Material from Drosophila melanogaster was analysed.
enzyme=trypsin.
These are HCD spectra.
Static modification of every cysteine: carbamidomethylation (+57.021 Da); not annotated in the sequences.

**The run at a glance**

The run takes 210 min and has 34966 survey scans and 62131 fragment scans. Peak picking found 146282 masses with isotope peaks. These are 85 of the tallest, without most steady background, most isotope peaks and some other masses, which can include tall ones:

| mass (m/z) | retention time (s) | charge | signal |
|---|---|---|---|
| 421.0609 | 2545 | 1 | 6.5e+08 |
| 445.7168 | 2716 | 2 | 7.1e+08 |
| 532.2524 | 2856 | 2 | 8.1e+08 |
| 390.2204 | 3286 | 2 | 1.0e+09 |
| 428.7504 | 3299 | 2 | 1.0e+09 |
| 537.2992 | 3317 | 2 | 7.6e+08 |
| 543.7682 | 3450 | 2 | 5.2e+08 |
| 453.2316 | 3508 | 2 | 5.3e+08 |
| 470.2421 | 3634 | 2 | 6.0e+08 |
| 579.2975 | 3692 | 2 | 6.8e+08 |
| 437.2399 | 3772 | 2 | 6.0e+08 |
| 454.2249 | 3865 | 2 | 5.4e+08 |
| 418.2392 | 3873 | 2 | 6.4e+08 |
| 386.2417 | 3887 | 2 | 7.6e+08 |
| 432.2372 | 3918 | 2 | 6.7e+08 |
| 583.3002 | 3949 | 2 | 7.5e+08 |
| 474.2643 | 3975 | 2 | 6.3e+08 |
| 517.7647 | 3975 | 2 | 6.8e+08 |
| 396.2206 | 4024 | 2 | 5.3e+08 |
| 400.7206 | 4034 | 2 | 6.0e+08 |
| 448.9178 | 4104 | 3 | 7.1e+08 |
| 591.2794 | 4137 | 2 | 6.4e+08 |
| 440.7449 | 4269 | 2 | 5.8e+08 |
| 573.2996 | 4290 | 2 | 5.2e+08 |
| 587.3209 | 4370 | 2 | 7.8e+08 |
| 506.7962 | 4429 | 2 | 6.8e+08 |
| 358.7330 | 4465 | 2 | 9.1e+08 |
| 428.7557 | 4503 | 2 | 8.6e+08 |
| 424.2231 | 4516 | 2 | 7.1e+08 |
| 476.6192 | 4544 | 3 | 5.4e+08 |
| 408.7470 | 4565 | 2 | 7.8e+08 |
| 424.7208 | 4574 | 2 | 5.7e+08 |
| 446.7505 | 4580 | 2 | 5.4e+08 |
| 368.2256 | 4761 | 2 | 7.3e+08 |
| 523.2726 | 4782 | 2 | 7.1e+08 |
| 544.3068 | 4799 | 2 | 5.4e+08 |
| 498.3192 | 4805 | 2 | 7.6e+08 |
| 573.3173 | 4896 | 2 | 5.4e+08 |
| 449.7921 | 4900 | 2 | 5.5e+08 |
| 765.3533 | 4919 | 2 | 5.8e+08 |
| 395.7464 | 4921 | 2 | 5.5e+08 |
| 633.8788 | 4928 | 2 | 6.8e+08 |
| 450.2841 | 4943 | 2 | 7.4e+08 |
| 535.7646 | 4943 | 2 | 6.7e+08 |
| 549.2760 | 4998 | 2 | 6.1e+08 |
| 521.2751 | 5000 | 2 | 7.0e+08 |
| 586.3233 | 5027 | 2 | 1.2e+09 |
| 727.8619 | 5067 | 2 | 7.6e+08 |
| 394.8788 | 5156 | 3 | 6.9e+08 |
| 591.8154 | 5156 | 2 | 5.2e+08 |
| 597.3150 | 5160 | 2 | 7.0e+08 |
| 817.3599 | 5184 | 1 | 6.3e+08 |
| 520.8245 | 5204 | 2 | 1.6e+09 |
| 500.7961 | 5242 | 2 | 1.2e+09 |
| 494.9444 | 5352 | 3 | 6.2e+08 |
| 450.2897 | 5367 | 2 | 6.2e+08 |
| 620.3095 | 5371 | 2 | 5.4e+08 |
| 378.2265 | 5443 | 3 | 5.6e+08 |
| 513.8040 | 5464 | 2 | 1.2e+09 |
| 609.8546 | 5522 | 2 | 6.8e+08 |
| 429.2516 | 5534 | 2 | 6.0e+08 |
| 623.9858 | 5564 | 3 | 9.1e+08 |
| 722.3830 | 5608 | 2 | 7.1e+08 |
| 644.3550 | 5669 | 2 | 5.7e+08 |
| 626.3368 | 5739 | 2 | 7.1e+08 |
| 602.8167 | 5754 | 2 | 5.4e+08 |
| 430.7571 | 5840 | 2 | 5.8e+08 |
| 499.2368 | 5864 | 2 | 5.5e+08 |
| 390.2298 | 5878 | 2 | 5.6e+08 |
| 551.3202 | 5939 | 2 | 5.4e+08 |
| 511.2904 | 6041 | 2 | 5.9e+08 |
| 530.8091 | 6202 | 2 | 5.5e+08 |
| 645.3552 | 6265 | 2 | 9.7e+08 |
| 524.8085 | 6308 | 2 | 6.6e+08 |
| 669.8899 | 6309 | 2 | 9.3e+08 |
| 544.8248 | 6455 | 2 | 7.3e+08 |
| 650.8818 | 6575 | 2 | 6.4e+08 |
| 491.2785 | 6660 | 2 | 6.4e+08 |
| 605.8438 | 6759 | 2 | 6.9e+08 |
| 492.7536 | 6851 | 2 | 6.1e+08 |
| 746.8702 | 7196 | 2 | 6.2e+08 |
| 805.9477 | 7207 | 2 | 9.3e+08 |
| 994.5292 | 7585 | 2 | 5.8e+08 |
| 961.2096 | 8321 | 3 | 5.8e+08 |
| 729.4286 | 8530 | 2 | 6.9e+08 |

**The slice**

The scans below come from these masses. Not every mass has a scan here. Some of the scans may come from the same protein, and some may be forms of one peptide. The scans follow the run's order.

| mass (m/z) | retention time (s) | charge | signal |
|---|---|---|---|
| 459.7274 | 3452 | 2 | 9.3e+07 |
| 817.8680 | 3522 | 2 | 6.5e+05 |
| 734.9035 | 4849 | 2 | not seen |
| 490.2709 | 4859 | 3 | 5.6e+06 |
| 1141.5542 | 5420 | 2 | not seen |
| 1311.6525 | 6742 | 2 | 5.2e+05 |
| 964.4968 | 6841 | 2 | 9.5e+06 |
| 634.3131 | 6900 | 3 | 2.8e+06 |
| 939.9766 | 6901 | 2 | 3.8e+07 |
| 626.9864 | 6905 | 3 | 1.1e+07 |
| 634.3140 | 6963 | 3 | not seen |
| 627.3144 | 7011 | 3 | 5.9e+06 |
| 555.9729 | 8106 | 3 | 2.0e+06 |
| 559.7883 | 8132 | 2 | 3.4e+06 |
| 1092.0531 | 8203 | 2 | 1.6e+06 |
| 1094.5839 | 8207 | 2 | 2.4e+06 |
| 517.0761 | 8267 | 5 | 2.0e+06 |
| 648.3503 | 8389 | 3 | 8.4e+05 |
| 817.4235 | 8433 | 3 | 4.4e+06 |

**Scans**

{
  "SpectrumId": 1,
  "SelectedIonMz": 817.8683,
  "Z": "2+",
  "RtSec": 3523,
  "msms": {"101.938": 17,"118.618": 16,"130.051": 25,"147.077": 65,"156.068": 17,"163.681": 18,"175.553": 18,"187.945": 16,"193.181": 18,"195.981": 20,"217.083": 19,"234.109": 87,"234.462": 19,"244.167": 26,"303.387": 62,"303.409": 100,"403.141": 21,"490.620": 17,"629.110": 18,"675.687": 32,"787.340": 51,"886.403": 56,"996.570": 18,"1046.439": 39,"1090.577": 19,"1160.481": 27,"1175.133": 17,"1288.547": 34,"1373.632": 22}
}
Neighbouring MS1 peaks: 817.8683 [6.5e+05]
Call: TRGDENNVCNQLSQ
Assignment confidence: 0.99
Ion assignments: 147.08 y1 +Q, 234.11 y2 +S, 787.34 b7, 886.40 b8 +V, 1046.44 b9 +C, 1160.48 b10 +N, 1288.55 b11 +Q, 130.05 y1-NH3, 217.08 y2-NH3, 403.14 internal CNQ

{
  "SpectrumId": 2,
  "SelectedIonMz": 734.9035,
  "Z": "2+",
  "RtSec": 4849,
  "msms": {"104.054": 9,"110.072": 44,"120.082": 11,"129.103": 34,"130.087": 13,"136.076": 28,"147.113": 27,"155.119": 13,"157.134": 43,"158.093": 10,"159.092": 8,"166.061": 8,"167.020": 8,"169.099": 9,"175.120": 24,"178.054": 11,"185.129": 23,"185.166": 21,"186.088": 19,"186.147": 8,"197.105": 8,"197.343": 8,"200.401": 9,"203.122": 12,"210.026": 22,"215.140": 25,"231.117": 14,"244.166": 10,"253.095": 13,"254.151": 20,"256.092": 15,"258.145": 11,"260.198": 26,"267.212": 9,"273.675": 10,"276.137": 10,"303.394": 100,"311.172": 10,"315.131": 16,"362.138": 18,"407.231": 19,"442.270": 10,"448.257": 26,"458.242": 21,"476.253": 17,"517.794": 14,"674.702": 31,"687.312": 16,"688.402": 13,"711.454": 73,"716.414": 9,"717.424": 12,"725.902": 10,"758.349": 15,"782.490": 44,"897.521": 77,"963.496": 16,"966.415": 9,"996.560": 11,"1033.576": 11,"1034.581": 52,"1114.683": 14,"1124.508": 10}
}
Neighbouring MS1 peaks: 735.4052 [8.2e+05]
Call: LTGYHDAPAGVVLR
Assignment confidence: 0.90
Ion assignments: 175.12 y1 +R, 711.45 y7, 782.49 y8 +A, 897.52 y9 +D, 1034.58 y10 +H, 517.79 y10(2+), 215.14 b2 +LT, 687.31 b6, 758.35 b7 +A, 158.09 y1-NH3, 254.15 b3-H2O, 244.17 a3, 725.90 prec-H2O(2+), 110.07 imm. H, 136.08 imm. Y

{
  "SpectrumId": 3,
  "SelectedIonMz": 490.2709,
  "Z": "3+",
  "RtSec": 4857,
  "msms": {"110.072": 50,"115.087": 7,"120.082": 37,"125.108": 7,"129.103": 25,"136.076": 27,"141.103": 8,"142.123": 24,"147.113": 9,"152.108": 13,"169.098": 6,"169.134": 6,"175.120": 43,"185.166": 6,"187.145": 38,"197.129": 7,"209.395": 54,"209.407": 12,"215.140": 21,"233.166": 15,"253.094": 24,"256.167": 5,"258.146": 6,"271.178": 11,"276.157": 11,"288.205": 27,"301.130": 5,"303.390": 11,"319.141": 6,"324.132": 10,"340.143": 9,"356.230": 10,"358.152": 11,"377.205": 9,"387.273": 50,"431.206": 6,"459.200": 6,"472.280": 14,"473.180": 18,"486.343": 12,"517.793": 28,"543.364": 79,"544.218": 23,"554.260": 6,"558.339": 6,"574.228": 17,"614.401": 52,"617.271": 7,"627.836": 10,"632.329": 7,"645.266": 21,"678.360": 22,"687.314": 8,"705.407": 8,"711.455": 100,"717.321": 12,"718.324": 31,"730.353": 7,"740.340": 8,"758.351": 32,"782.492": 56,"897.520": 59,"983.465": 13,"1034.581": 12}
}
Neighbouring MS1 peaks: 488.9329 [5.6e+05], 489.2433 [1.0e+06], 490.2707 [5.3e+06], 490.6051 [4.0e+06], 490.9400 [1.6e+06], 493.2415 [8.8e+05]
Same neutral mass as scan 2, at another charge and at about the same time. The peaks in common include scan 2's b6, b7, y1, y7, y8, y9, y10 and y10(2+).
Call: LTGYHDAPAGVVLR
Assignment confidence: 0.99
Ion assignments: 175.12 y1 +R, 288.21 y2 +L, 387.27 y3 +V, 486.34 y4 +V, 543.36 y5 +G, 614.40 y6 +A, 711.46 y7 +P, 356.23 y7(2+), 782.49 y8 +A, 897.52 y9 +D, 1034.58 y10 +H, 517.79 y10(2+), 627.84 y12(2+) +GY, 678.36 y13(2+) +T, 215.14 b2 +LT, 687.31 b6, 758.35 b7 +A, 983.47 b10 +PAG, 271.18 y2-NH3, 197.13 b2-H2O, 740.34 b7-H2O, 187.15 a2, 730.35 a7, 141.10 internal AP-CO, 169.10 internal AP, 253.09 internal HD, 256.17 internal GVV, 301.13 internal YH, 324.13 internal HDA, 358.15 internal GYH, 459.20 internal TGYH, 473.18 internal GYHD, 110.07 imm. H, 136.08 imm. Y

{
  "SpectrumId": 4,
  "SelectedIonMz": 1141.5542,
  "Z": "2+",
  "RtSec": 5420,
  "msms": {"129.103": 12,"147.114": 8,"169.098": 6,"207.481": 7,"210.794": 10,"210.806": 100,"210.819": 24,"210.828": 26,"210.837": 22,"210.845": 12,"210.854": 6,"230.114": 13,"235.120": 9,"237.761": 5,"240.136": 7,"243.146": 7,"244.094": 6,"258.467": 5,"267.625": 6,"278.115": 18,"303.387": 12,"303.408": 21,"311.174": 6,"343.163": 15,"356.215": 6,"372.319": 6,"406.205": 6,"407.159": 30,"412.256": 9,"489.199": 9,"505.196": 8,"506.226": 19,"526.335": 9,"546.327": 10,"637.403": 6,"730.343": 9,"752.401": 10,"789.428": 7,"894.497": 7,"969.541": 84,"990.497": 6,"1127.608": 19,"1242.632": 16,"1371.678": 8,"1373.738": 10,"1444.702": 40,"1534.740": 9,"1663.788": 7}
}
Call: YNEVIEYEDGTPPTQSQLAK
Assignment confidence: 0.99
Ion assignments: 147.11 y1 +K, 546.33 y5, 969.54 y9, 1127.61 y11 +GT, 1242.63 y12 +D, 1371.68 y13 +E, 1534.74 y14 +Y, 1663.79 y15 +E, 278.12 b2 +YN, 407.16 b3 +E, 506.23 b4 +V, 129.10 y1-H2O, 489.20 b4-NH3, 730.34 b6-H2O, 343.16 internal NEV

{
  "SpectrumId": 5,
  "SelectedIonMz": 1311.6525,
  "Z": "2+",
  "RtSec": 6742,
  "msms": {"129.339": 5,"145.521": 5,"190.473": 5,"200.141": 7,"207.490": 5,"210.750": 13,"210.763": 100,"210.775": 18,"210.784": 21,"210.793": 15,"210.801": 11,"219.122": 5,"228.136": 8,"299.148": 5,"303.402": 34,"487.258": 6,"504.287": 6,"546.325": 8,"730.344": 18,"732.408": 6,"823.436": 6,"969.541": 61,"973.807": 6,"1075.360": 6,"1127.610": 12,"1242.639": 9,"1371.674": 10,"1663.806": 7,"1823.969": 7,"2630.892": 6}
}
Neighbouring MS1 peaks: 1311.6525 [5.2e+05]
Against scan 4, the neutral mass is about 340.20 Da heavier. The peaks in common include that scan's y5, y9, y11, y12, y13 and y15.
Call: QVLYNEVIEYEDGTPPTQSQLAK
Assignment confidence: 0.90
Ion assignments: 546.33 y5, 969.54 y9, 1127.61 y11 +GT, 1242.64 y12 +D, 1371.67 y13 +E, 1663.81 y15 +EY, 228.14 b2 +QV, 504.29 b4 +LY, 487.26 b4-NH3, 730.34 b6-NH3, 200.14 a2

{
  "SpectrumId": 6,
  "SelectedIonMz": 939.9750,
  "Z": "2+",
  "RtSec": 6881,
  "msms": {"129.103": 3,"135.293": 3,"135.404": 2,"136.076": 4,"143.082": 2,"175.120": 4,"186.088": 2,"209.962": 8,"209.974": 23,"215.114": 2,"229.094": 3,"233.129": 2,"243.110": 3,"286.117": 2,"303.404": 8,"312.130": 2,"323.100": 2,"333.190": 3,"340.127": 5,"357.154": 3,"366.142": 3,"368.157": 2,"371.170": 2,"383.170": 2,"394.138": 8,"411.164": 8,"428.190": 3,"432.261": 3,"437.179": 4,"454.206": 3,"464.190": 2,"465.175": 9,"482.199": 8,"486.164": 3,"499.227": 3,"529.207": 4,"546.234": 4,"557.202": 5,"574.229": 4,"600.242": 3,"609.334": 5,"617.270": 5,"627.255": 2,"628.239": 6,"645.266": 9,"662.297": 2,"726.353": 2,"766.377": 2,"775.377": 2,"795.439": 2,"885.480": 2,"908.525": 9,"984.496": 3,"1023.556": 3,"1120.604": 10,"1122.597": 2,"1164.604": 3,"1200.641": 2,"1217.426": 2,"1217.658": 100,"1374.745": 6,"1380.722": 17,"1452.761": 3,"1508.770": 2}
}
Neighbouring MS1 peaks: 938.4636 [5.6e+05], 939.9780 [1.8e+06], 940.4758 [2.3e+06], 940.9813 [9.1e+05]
Call: AANNGAYPPDLSYIVSAR
Assignment confidence: 0.99
Ion assignments: 175.12 y1 +R, 333.19 y3 +SA, 432.26 y4 +V, 795.44 y7 +SYI, 908.53 y8 +L, 1023.56 y9 +D, 1120.60 y10 +P, 1217.66 y11 +P, 609.33 y11(2+), 1380.72 y12 +Y, 1508.77 y14 +GA, 143.08 b2 +AA, 371.17 b4 +NN, 428.19 b5 +G, 499.23 b6 +A, 662.30 b7 +Y, 1200.64 y11-NH3, 411.16 b5-NH3, 482.20 b6-NH3, 645.27 b7-NH3, 186.09 internal AN, 229.09 internal NN, 243.11 internal NGA, 286.12 internal NNG, 357.15 internal ANNG, 136.08 imm. Y

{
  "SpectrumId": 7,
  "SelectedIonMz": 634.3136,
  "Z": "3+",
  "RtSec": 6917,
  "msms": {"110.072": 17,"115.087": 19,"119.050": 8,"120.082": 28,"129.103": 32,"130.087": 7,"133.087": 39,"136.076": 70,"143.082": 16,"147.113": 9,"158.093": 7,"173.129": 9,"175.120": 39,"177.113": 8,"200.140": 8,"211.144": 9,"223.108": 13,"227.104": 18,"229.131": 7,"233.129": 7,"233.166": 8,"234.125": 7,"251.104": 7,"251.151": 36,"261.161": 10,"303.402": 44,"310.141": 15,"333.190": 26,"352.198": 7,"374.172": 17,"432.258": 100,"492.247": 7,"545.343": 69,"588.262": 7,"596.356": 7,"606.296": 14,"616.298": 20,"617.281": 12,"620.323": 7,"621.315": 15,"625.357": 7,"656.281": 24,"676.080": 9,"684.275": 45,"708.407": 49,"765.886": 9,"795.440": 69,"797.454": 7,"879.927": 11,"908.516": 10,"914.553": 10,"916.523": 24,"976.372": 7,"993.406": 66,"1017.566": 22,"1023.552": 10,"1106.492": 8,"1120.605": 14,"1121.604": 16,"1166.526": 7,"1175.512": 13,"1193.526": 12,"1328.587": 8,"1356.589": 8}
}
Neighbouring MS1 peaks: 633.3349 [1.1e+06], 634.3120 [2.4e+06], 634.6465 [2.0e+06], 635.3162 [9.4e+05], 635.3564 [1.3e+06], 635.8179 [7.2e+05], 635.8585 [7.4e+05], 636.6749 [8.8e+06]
Call: none found

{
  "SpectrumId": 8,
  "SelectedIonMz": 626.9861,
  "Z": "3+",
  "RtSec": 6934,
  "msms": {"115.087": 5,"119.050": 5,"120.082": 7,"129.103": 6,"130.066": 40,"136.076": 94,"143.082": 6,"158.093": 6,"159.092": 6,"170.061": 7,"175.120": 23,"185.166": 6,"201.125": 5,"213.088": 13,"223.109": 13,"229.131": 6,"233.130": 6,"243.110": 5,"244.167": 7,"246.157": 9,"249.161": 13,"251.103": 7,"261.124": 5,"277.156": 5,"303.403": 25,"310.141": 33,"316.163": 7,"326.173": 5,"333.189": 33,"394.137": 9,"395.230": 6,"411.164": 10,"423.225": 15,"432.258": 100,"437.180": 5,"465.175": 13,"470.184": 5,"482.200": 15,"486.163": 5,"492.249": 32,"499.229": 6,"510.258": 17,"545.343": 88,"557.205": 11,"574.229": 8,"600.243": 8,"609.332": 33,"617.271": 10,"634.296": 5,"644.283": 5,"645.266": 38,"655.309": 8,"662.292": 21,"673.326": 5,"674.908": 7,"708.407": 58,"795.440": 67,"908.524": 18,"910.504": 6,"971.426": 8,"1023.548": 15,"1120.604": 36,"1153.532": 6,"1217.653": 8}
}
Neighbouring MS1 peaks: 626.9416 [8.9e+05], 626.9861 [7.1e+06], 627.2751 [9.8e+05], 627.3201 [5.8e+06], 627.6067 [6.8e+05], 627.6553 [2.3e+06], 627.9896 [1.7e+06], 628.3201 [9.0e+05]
Same neutral mass as scan 6, in a different charge state. The peaks in common include that scan's y3, y4, y7, y8, y9, y10, y11 and y11(2+).
Call: AANNGAYPPDLSYIVSAR
Assignment confidence: 0.99
Ion assignments: 175.12 y1 +R, 246.16 y2 +A, 333.19 y3 +S, 432.26 y4 +V, 545.34 y5 +I, 708.41 y6 +Y, 795.44 y7 +S, 908.52 y8 +L, 1023.55 y9 +D, 1120.60 y10 +P, 1217.65 y11 +P, 609.33 y11(2+), 143.08 b2 +AA, 499.23 b6, 662.29 b7 +Y, 971.43 b10 +PPD, 158.09 y1-NH3, 316.16 y3-NH3, 411.16 b5-NH3, 482.20 b6-NH3, 644.28 b7-H2O, 645.27 b7-NH3, 1153.53 b12-H2O, 115.09 a2, 229.13 a3, 634.30 a7, 201.13 internal LS, 213.09 internal PD, 223.11 internal SY-CO, 233.13 internal YP-CO, 243.11 internal NGA, 249.16 internal YI-CO, 251.10 internal SY, 261.12 internal YP, 277.16 internal YI, 310.14 internal PPD, 326.17 internal PDL, 423.23 internal PPDL, 510.26 internal PPDLS, 673.33 internal PPDLSY, 136.08 imm. Y

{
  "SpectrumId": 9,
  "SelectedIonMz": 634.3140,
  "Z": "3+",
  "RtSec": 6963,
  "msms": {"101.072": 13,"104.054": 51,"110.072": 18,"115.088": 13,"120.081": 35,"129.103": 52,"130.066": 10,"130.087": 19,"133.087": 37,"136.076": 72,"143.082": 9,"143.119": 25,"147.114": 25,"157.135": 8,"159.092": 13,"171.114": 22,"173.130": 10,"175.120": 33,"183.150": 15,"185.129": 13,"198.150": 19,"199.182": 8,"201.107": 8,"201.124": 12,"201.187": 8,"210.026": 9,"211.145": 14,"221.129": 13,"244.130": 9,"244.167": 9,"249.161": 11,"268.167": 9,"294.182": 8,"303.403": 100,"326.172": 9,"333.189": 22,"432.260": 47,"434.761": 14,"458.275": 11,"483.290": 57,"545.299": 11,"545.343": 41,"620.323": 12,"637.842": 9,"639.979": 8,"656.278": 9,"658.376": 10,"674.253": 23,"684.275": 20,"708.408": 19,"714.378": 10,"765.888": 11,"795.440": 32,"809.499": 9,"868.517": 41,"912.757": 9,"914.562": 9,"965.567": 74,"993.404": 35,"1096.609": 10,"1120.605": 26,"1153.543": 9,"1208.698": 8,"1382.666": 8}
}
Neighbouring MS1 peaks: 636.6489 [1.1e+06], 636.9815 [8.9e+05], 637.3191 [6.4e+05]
Relative to scan 8, this peptide measures about 21.98 Da heavier. The peaks in common include scan 8's b2, y1, y3, y4, y5, y6 and y7. Moved by the same mass, divided by the ion's charge: that scan's b10 to 993.40, y11(2+) to 620.32.
Call: AANNGAYPPDLSYIVSAR, carrying a sodium ion in place of a proton (+21.982 Da) at an undetermined site
Assignment confidence: 0.90
Ion assignments: 175.12 y1 +R, 333.19 y3 +SA, 432.26 y4 +V, 545.34 y5 +I, 708.41 y6 +Y, 795.44 y7 +S, 620.32 y11(2+), 765.89 y14(2+) +GAY, 143.08 b2 +AA, 993.40 b10, 115.09 a2, 136.08 imm. Y

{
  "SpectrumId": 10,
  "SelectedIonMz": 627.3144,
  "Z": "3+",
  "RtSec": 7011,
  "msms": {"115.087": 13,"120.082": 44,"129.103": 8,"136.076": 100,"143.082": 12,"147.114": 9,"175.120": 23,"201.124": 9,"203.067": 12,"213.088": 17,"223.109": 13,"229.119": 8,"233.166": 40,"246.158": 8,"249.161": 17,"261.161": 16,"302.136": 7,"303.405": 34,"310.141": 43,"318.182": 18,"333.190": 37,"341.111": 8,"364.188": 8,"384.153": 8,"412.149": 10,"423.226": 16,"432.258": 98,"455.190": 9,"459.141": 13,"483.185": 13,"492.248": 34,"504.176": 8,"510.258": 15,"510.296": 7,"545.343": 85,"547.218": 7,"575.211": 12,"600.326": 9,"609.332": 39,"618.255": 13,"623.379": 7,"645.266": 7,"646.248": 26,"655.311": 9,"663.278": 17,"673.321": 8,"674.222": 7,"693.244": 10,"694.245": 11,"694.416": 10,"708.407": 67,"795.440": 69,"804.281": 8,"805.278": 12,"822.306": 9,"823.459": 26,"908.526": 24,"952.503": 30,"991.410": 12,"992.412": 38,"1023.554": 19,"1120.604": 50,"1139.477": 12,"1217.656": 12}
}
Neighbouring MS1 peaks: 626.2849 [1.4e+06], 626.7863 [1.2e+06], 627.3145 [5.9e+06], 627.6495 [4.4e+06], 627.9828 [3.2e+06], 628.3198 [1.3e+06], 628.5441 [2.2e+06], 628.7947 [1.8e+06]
Compared with scan 8, the neutral mass is about 0.98 Da heavier. Shared peaks include that scan's y5, y6, y7, y8, y9, y10, y11 and y11(2+). Shifted by that mass: that scan's b7 to 663.28.
Call: AANN(deam)GAYPPDLSYIVSAR
Assignment confidence: 0.65
Other contenders: AAN(deam)NGAYPPDLSYIVSAR, probability 0.35
Ion assignments under the best match: 175.12 y1 +R, 246.16 y2 +A, 333.19 y3 +S, 432.26 y4 +V, 545.34 y5 +I, 708.41 y6 +Y, 795.44 y7 +S, 908.53 y8 +L, 1023.55 y9 +D, 1120.60 y10 +P, 1217.66 y11 +P, 609.33 y11(2+), 143.08 b2 +AA, 663.28 b7, 600.33 y11-H2O(2+), 412.15 b5-NH3, 483.19 b6-NH3, 645.27 b7-H2O, 646.25 b7-NH3, 115.09 a2, 201.12 internal LS, 213.09 internal PD, 229.12 internal DL, 310.14 internal PPD, 364.19 internal LSY, 423.23 internal PPDL, 510.26 internal PPDLS, 673.32 internal PPDLSY, 136.08 imm. Y

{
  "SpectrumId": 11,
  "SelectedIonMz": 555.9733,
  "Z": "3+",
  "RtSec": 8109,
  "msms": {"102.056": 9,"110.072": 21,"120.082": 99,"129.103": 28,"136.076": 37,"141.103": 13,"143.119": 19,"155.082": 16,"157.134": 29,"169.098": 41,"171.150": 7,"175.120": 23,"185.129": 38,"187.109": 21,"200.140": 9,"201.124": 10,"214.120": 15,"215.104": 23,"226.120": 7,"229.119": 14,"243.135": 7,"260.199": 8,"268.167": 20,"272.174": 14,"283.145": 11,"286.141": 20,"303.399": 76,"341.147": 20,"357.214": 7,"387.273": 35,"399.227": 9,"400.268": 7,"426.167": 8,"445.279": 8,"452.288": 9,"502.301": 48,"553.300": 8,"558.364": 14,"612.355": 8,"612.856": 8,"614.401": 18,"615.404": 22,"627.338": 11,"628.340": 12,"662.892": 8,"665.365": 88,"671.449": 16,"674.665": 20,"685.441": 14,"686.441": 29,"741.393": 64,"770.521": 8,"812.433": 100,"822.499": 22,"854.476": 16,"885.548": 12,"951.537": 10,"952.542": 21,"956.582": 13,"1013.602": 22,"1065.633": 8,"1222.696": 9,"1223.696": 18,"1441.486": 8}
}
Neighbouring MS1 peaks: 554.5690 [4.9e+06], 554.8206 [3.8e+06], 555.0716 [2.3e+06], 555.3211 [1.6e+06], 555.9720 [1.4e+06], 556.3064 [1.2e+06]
Call: AKVNVNDIFYDLVR
Assignment confidence: 0.99
Ion assignments: 175.12 y1 +R, 387.27 y3 +LV, 502.30 y4 +D, 665.37 y5 +Y, 812.43 y6 +F, 627.34 y10(2+), 200.14 b2 +AK, 741.39 b7, 854.48 b8 +I, 141.10 b3-H2O(2+), 426.17 internal FYD, 120.08 imm. F, 136.08 imm. Y
Likely co-fragmented peptide: IAVDVEPAVVSALEHATLKPR, charge 4, m/z 554.57; its peaks: 185.13 b2, 272.17 y2, 399.23 b4, 400.27 y3, 614.40 y5, 685.44 y6, 822.50 y7, 951.54 y8, 1222.70 y11

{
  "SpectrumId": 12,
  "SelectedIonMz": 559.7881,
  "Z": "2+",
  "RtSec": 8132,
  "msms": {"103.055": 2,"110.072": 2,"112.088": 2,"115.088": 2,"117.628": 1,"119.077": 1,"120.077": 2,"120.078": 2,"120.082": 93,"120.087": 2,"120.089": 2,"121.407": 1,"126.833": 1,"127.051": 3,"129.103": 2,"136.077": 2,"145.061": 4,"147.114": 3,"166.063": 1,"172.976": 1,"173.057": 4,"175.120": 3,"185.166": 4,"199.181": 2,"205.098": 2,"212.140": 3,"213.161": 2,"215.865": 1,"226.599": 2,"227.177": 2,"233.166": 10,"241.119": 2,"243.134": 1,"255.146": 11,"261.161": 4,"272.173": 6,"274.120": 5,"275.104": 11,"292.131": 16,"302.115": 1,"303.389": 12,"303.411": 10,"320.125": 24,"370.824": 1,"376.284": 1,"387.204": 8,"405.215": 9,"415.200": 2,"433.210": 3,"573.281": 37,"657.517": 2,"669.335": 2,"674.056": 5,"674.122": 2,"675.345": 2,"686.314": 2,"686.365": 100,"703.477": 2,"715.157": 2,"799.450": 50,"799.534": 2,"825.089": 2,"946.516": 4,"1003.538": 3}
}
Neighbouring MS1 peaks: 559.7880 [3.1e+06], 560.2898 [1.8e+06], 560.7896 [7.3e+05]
Call: unknown

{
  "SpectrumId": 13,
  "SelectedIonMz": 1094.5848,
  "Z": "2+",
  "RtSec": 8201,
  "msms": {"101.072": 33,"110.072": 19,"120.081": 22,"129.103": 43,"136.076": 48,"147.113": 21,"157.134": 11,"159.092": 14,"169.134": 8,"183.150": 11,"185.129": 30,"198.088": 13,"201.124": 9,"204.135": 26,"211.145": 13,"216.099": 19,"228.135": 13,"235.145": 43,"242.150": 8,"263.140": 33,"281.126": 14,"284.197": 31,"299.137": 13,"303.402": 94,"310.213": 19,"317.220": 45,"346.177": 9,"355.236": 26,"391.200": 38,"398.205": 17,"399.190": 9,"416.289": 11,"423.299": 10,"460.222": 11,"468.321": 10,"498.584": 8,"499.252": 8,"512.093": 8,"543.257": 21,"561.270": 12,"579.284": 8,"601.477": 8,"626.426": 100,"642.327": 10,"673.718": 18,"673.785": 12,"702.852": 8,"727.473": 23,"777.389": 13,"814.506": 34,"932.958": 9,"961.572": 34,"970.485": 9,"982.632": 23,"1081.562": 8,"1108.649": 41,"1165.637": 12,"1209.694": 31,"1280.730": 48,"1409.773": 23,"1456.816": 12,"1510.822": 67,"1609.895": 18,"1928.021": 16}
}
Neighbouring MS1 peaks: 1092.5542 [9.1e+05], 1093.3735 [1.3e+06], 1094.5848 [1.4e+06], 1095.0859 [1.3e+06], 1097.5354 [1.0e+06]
Call: no peptide assigned

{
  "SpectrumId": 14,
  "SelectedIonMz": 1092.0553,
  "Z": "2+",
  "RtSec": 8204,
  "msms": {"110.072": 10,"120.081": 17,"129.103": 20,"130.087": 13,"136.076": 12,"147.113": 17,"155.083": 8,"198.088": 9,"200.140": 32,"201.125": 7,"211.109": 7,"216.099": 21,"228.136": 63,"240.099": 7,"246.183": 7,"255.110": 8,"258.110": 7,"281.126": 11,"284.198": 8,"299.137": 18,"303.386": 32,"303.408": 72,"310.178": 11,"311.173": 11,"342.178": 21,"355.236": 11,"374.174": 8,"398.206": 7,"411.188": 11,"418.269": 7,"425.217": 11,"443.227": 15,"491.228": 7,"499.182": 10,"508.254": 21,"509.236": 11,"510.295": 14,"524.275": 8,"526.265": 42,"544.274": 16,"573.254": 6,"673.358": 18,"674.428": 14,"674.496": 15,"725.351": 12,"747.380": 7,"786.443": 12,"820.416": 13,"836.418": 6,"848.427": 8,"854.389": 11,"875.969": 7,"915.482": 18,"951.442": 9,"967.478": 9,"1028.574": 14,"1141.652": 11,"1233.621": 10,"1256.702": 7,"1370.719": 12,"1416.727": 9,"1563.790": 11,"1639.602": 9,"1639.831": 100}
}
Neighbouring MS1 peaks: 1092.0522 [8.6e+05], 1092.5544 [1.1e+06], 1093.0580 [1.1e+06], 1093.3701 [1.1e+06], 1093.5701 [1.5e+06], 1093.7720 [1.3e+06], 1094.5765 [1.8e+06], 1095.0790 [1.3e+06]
Call: NLNTTPGDNDLLELYSLYK
Assignment confidence: 0.99
Ion assignments: 147.11 y1 +K, 310.18 y2 +Y, 510.30 y4 +SL, 673.36 y5 +Y, 786.44 y6 +L, 915.48 y7 +E, 1028.57 y8 +L, 1141.65 y9 +L, 1370.72 y11 +ND, 1639.83 y14 +PGD, 820.42 y14(2+), 228.14 b2 +NL, 342.18 b3 +N, 443.23 b4 +T, 544.27 b5 +T, 129.10 y1-H2O, 130.09 y1-NH3, 211.11 b2-NH3, 425.22 b4-H2O, 526.27 b5-H2O, 200.14 a2, 155.08 internal PG, 198.09 internal NT-H2O, 201.13 internal SL, 216.10 internal NT, 499.18 internal PGDND, 136.08 imm. Y

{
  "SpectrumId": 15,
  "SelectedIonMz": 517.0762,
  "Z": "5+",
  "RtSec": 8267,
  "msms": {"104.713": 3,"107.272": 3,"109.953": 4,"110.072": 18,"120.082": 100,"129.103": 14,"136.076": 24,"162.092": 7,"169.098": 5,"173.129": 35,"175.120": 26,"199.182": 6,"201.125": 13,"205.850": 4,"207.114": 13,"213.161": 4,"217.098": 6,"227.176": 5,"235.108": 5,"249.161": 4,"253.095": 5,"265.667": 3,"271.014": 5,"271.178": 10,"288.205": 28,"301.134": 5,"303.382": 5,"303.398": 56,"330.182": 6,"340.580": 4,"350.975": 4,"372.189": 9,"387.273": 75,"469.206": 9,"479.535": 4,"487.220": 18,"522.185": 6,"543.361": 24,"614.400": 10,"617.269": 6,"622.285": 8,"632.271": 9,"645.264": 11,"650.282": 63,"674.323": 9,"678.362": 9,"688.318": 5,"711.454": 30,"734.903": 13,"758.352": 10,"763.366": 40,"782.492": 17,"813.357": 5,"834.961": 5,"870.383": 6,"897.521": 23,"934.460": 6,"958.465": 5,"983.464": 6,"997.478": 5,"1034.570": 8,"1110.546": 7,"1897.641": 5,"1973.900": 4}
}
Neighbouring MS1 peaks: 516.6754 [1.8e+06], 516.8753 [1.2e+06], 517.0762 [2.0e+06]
Call: KGGEDYIFSLLTGYHDAPAGVVLR selected as M+3
Assignment confidence: 0.99
Ion assignments: 175.12 y1 +R, 288.21 y2 +L, 387.27 y3 +V, 543.36 y5 +GV, 614.40 y6 +A, 711.45 y7 +P, 782.49 y8 +A, 897.52 y9 +D, 1034.57 y10 +H, 678.36 y13(2+) +TGY, 734.90 y14(2+) +L, 834.96 y16(2+) +SL, 372.19 b4, 487.22 b5 +D, 650.28 b6 +Y, 763.37 b7 +I, 997.48 b9 +FS, 1110.55 b10 +L, 934.46 b17(2+), 271.18 y2-NH3, 169.10 b2-NH3, 469.21 b5-H2O, 235.11 b5-H2O(2+), 632.27 b6-H2O, 622.29 a6, 173.13 internal SL-CO, 199.18 internal LL-CO, 201.13 internal SL, 213.16 internal VL, 227.18 internal LL, 253.10 internal HD, 110.07 imm. H, 120.08 imm. F, 136.08 imm. Y

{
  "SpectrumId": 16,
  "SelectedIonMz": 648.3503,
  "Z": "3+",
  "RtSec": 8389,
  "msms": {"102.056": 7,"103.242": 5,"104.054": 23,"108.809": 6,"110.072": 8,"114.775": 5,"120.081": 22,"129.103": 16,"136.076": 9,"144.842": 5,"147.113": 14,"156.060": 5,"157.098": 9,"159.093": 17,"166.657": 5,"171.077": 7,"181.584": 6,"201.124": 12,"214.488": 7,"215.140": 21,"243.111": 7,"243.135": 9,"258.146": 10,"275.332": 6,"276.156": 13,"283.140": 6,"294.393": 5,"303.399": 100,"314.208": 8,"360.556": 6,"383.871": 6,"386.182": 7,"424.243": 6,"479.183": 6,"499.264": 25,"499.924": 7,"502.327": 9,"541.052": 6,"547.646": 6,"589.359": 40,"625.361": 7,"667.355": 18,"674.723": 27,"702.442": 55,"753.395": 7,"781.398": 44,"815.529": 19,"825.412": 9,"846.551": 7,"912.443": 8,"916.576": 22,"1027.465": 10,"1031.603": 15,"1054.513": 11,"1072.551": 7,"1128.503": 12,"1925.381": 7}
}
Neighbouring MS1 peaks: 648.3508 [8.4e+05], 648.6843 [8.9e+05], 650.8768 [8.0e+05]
Call: DNRLPANMDTLISLIEK
Assignment confidence: 0.99
Ion assignments: 147.11 y1 +K, 276.16 y2 +E, 502.33 y4 +LI, 589.36 y5 +S, 702.44 y6 +I, 815.53 y7 +L, 916.58 y8 +T, 1031.60 y9 +D, 386.18 b3 +DNR, 499.26 b4 +L, 667.36 b6 +PA, 781.40 b7 +N, 912.44 b8 +M, 1027.47 b9 +D, 129.10 y1-H2O, 258.15 y2-H2O, 201.12 internal IS, 215.14 internal TL, 243.14 internal IE, 283.14 internal PAN, 314.21 internal LIS, 102.06 imm. E, 104.05 imm. M

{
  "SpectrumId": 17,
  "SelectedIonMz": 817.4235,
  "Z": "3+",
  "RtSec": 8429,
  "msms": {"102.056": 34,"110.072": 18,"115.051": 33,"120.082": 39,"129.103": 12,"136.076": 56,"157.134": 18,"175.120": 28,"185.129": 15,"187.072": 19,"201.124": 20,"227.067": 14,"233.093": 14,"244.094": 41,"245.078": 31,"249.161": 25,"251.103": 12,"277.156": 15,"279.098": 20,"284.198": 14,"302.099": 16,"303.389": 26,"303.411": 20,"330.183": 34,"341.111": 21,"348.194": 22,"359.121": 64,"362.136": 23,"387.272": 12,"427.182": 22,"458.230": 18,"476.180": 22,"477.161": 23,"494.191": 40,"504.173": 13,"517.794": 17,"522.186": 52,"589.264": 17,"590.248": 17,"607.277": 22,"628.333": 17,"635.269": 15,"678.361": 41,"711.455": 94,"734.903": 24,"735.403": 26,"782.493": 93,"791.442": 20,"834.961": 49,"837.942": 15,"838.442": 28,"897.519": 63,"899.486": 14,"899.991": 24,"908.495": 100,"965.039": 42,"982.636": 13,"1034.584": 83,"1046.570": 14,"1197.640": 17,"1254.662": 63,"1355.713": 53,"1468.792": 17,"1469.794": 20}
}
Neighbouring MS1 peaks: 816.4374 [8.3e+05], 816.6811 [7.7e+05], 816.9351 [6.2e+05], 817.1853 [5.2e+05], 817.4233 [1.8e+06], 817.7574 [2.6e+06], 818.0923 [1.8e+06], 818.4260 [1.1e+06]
Relative to scan 2, this peptide measures about 981.46 Da heavier. Recurring here: scan 2's y1, y7, y8, y9, y10 and y10(2+).
Call: GGEDYIFSLLTGYHDAPAGVVLR
Assignment confidence: 0.99
Ion assignments: 175.12 y1 +R, 387.27 y3 +VL, 711.46 y7, 782.49 y8 +A, 897.52 y9 +D, 1034.58 y10 +H, 517.79 y10(2+), 1197.64 y11 +Y, 1254.66 y12 +G, 1355.71 y13 +T, 678.36 y13(2+), 1468.79 y14 +L, 734.90 y14(2+), 791.44 y15(2+) +L, 834.96 y16(2+) +S, 908.50 y17(2+) +F, 965.04 y18(2+) +I, 1046.57 y19(2+) +Y, 115.05 b2 +GG, 244.09 b3 +E, 359.12 b4 +D, 522.19 b5 +Y, 635.27 b6 +I, 899.49 y17-H2O(2+), 899.99 y17-NH3(2+), 341.11 b4-H2O, 504.17 b5-H2O, 494.19 a5, 607.28 a6, 187.07 internal GE, 201.12 internal SL, 227.07 internal ED-H2O, 245.08 internal ED, 249.16 internal YI-CO, 251.10 internal DY-CO, 277.16 internal YI, 279.10 internal DY, 302.10 internal GED, 330.18 internal IFS-H2O, 348.19 internal IFS, 102.06 imm. E, 110.07 imm. H, 120.08 imm. F, 136.08 imm. Y, 735.40 y14(2+) iso1, 1469.79 y14 iso1

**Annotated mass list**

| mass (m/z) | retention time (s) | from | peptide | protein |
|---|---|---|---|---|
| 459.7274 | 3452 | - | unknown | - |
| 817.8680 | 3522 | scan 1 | TRGDENNVCNQLSQ | RE31380p (Q6NP37) |
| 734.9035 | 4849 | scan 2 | LTGYHDAPAGVVLR | Cyt-c1 |
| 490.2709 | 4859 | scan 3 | LTGYHDAPAGVVLR | Cyt-c1 |
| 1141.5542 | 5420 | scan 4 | YNEVIEYEDGTPPTQSQLAK | Cyt-c1 |
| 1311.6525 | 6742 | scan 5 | QVLYNEVIEYEDGTPPTQSQLAK | Cyt-c1 |
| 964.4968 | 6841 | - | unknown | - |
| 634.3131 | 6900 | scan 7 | unknown | - |
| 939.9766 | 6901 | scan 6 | AANNGAYPPDLSYIVSAR | Cyt-c1 |
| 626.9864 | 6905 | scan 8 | AANNGAYPPDLSYIVSAR | Cyt-c1 |
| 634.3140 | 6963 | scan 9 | AANNGAYPPDLSYIVSAR plus a sodium ion in place of a proton (+21.982 Da), site not determined | Cyt-c1 |
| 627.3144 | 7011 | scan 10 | AANN(deam)GAYPPDLSYIVSAR (site uncertain) | Cyt-c1 |
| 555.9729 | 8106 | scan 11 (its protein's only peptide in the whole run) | AKVNVNDIFYDLVR | Rap1 (rests on one peptide) |
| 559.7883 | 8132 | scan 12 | unknown | - |
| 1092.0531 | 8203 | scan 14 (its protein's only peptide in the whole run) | NLNTTPGDNDLLELYSLYK | Acbp1 (rests on one peptide) |
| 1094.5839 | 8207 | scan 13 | unknown | - |
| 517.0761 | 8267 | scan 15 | KGGEDYIFSLLTGYHDAPAGVVLR selected as M+3 | Cyt-c1 |
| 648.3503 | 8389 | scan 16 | DNRLPANMDTLISLIEK | RE31380p (Q6NP37) |
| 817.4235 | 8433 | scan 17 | GGEDYIFSLLTGYHDAPAGVVLR | Cyt-c1 |

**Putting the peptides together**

- Scans 1 and 16: 2 peptides of RE31380p (CG9380, Q6NP37). These scans cover residues 78-94 and 190-203 of its 870 residues.
- Scans 2, 3, 4, 5, 6, 8, 9, 10, 15 and 17: 6 peptides of Cytochrome c1, heme protein, mitochondrial (Cyt-c1, Q9VRL0). These scans cover residues 168-209 and 227-249 of its 307 residues.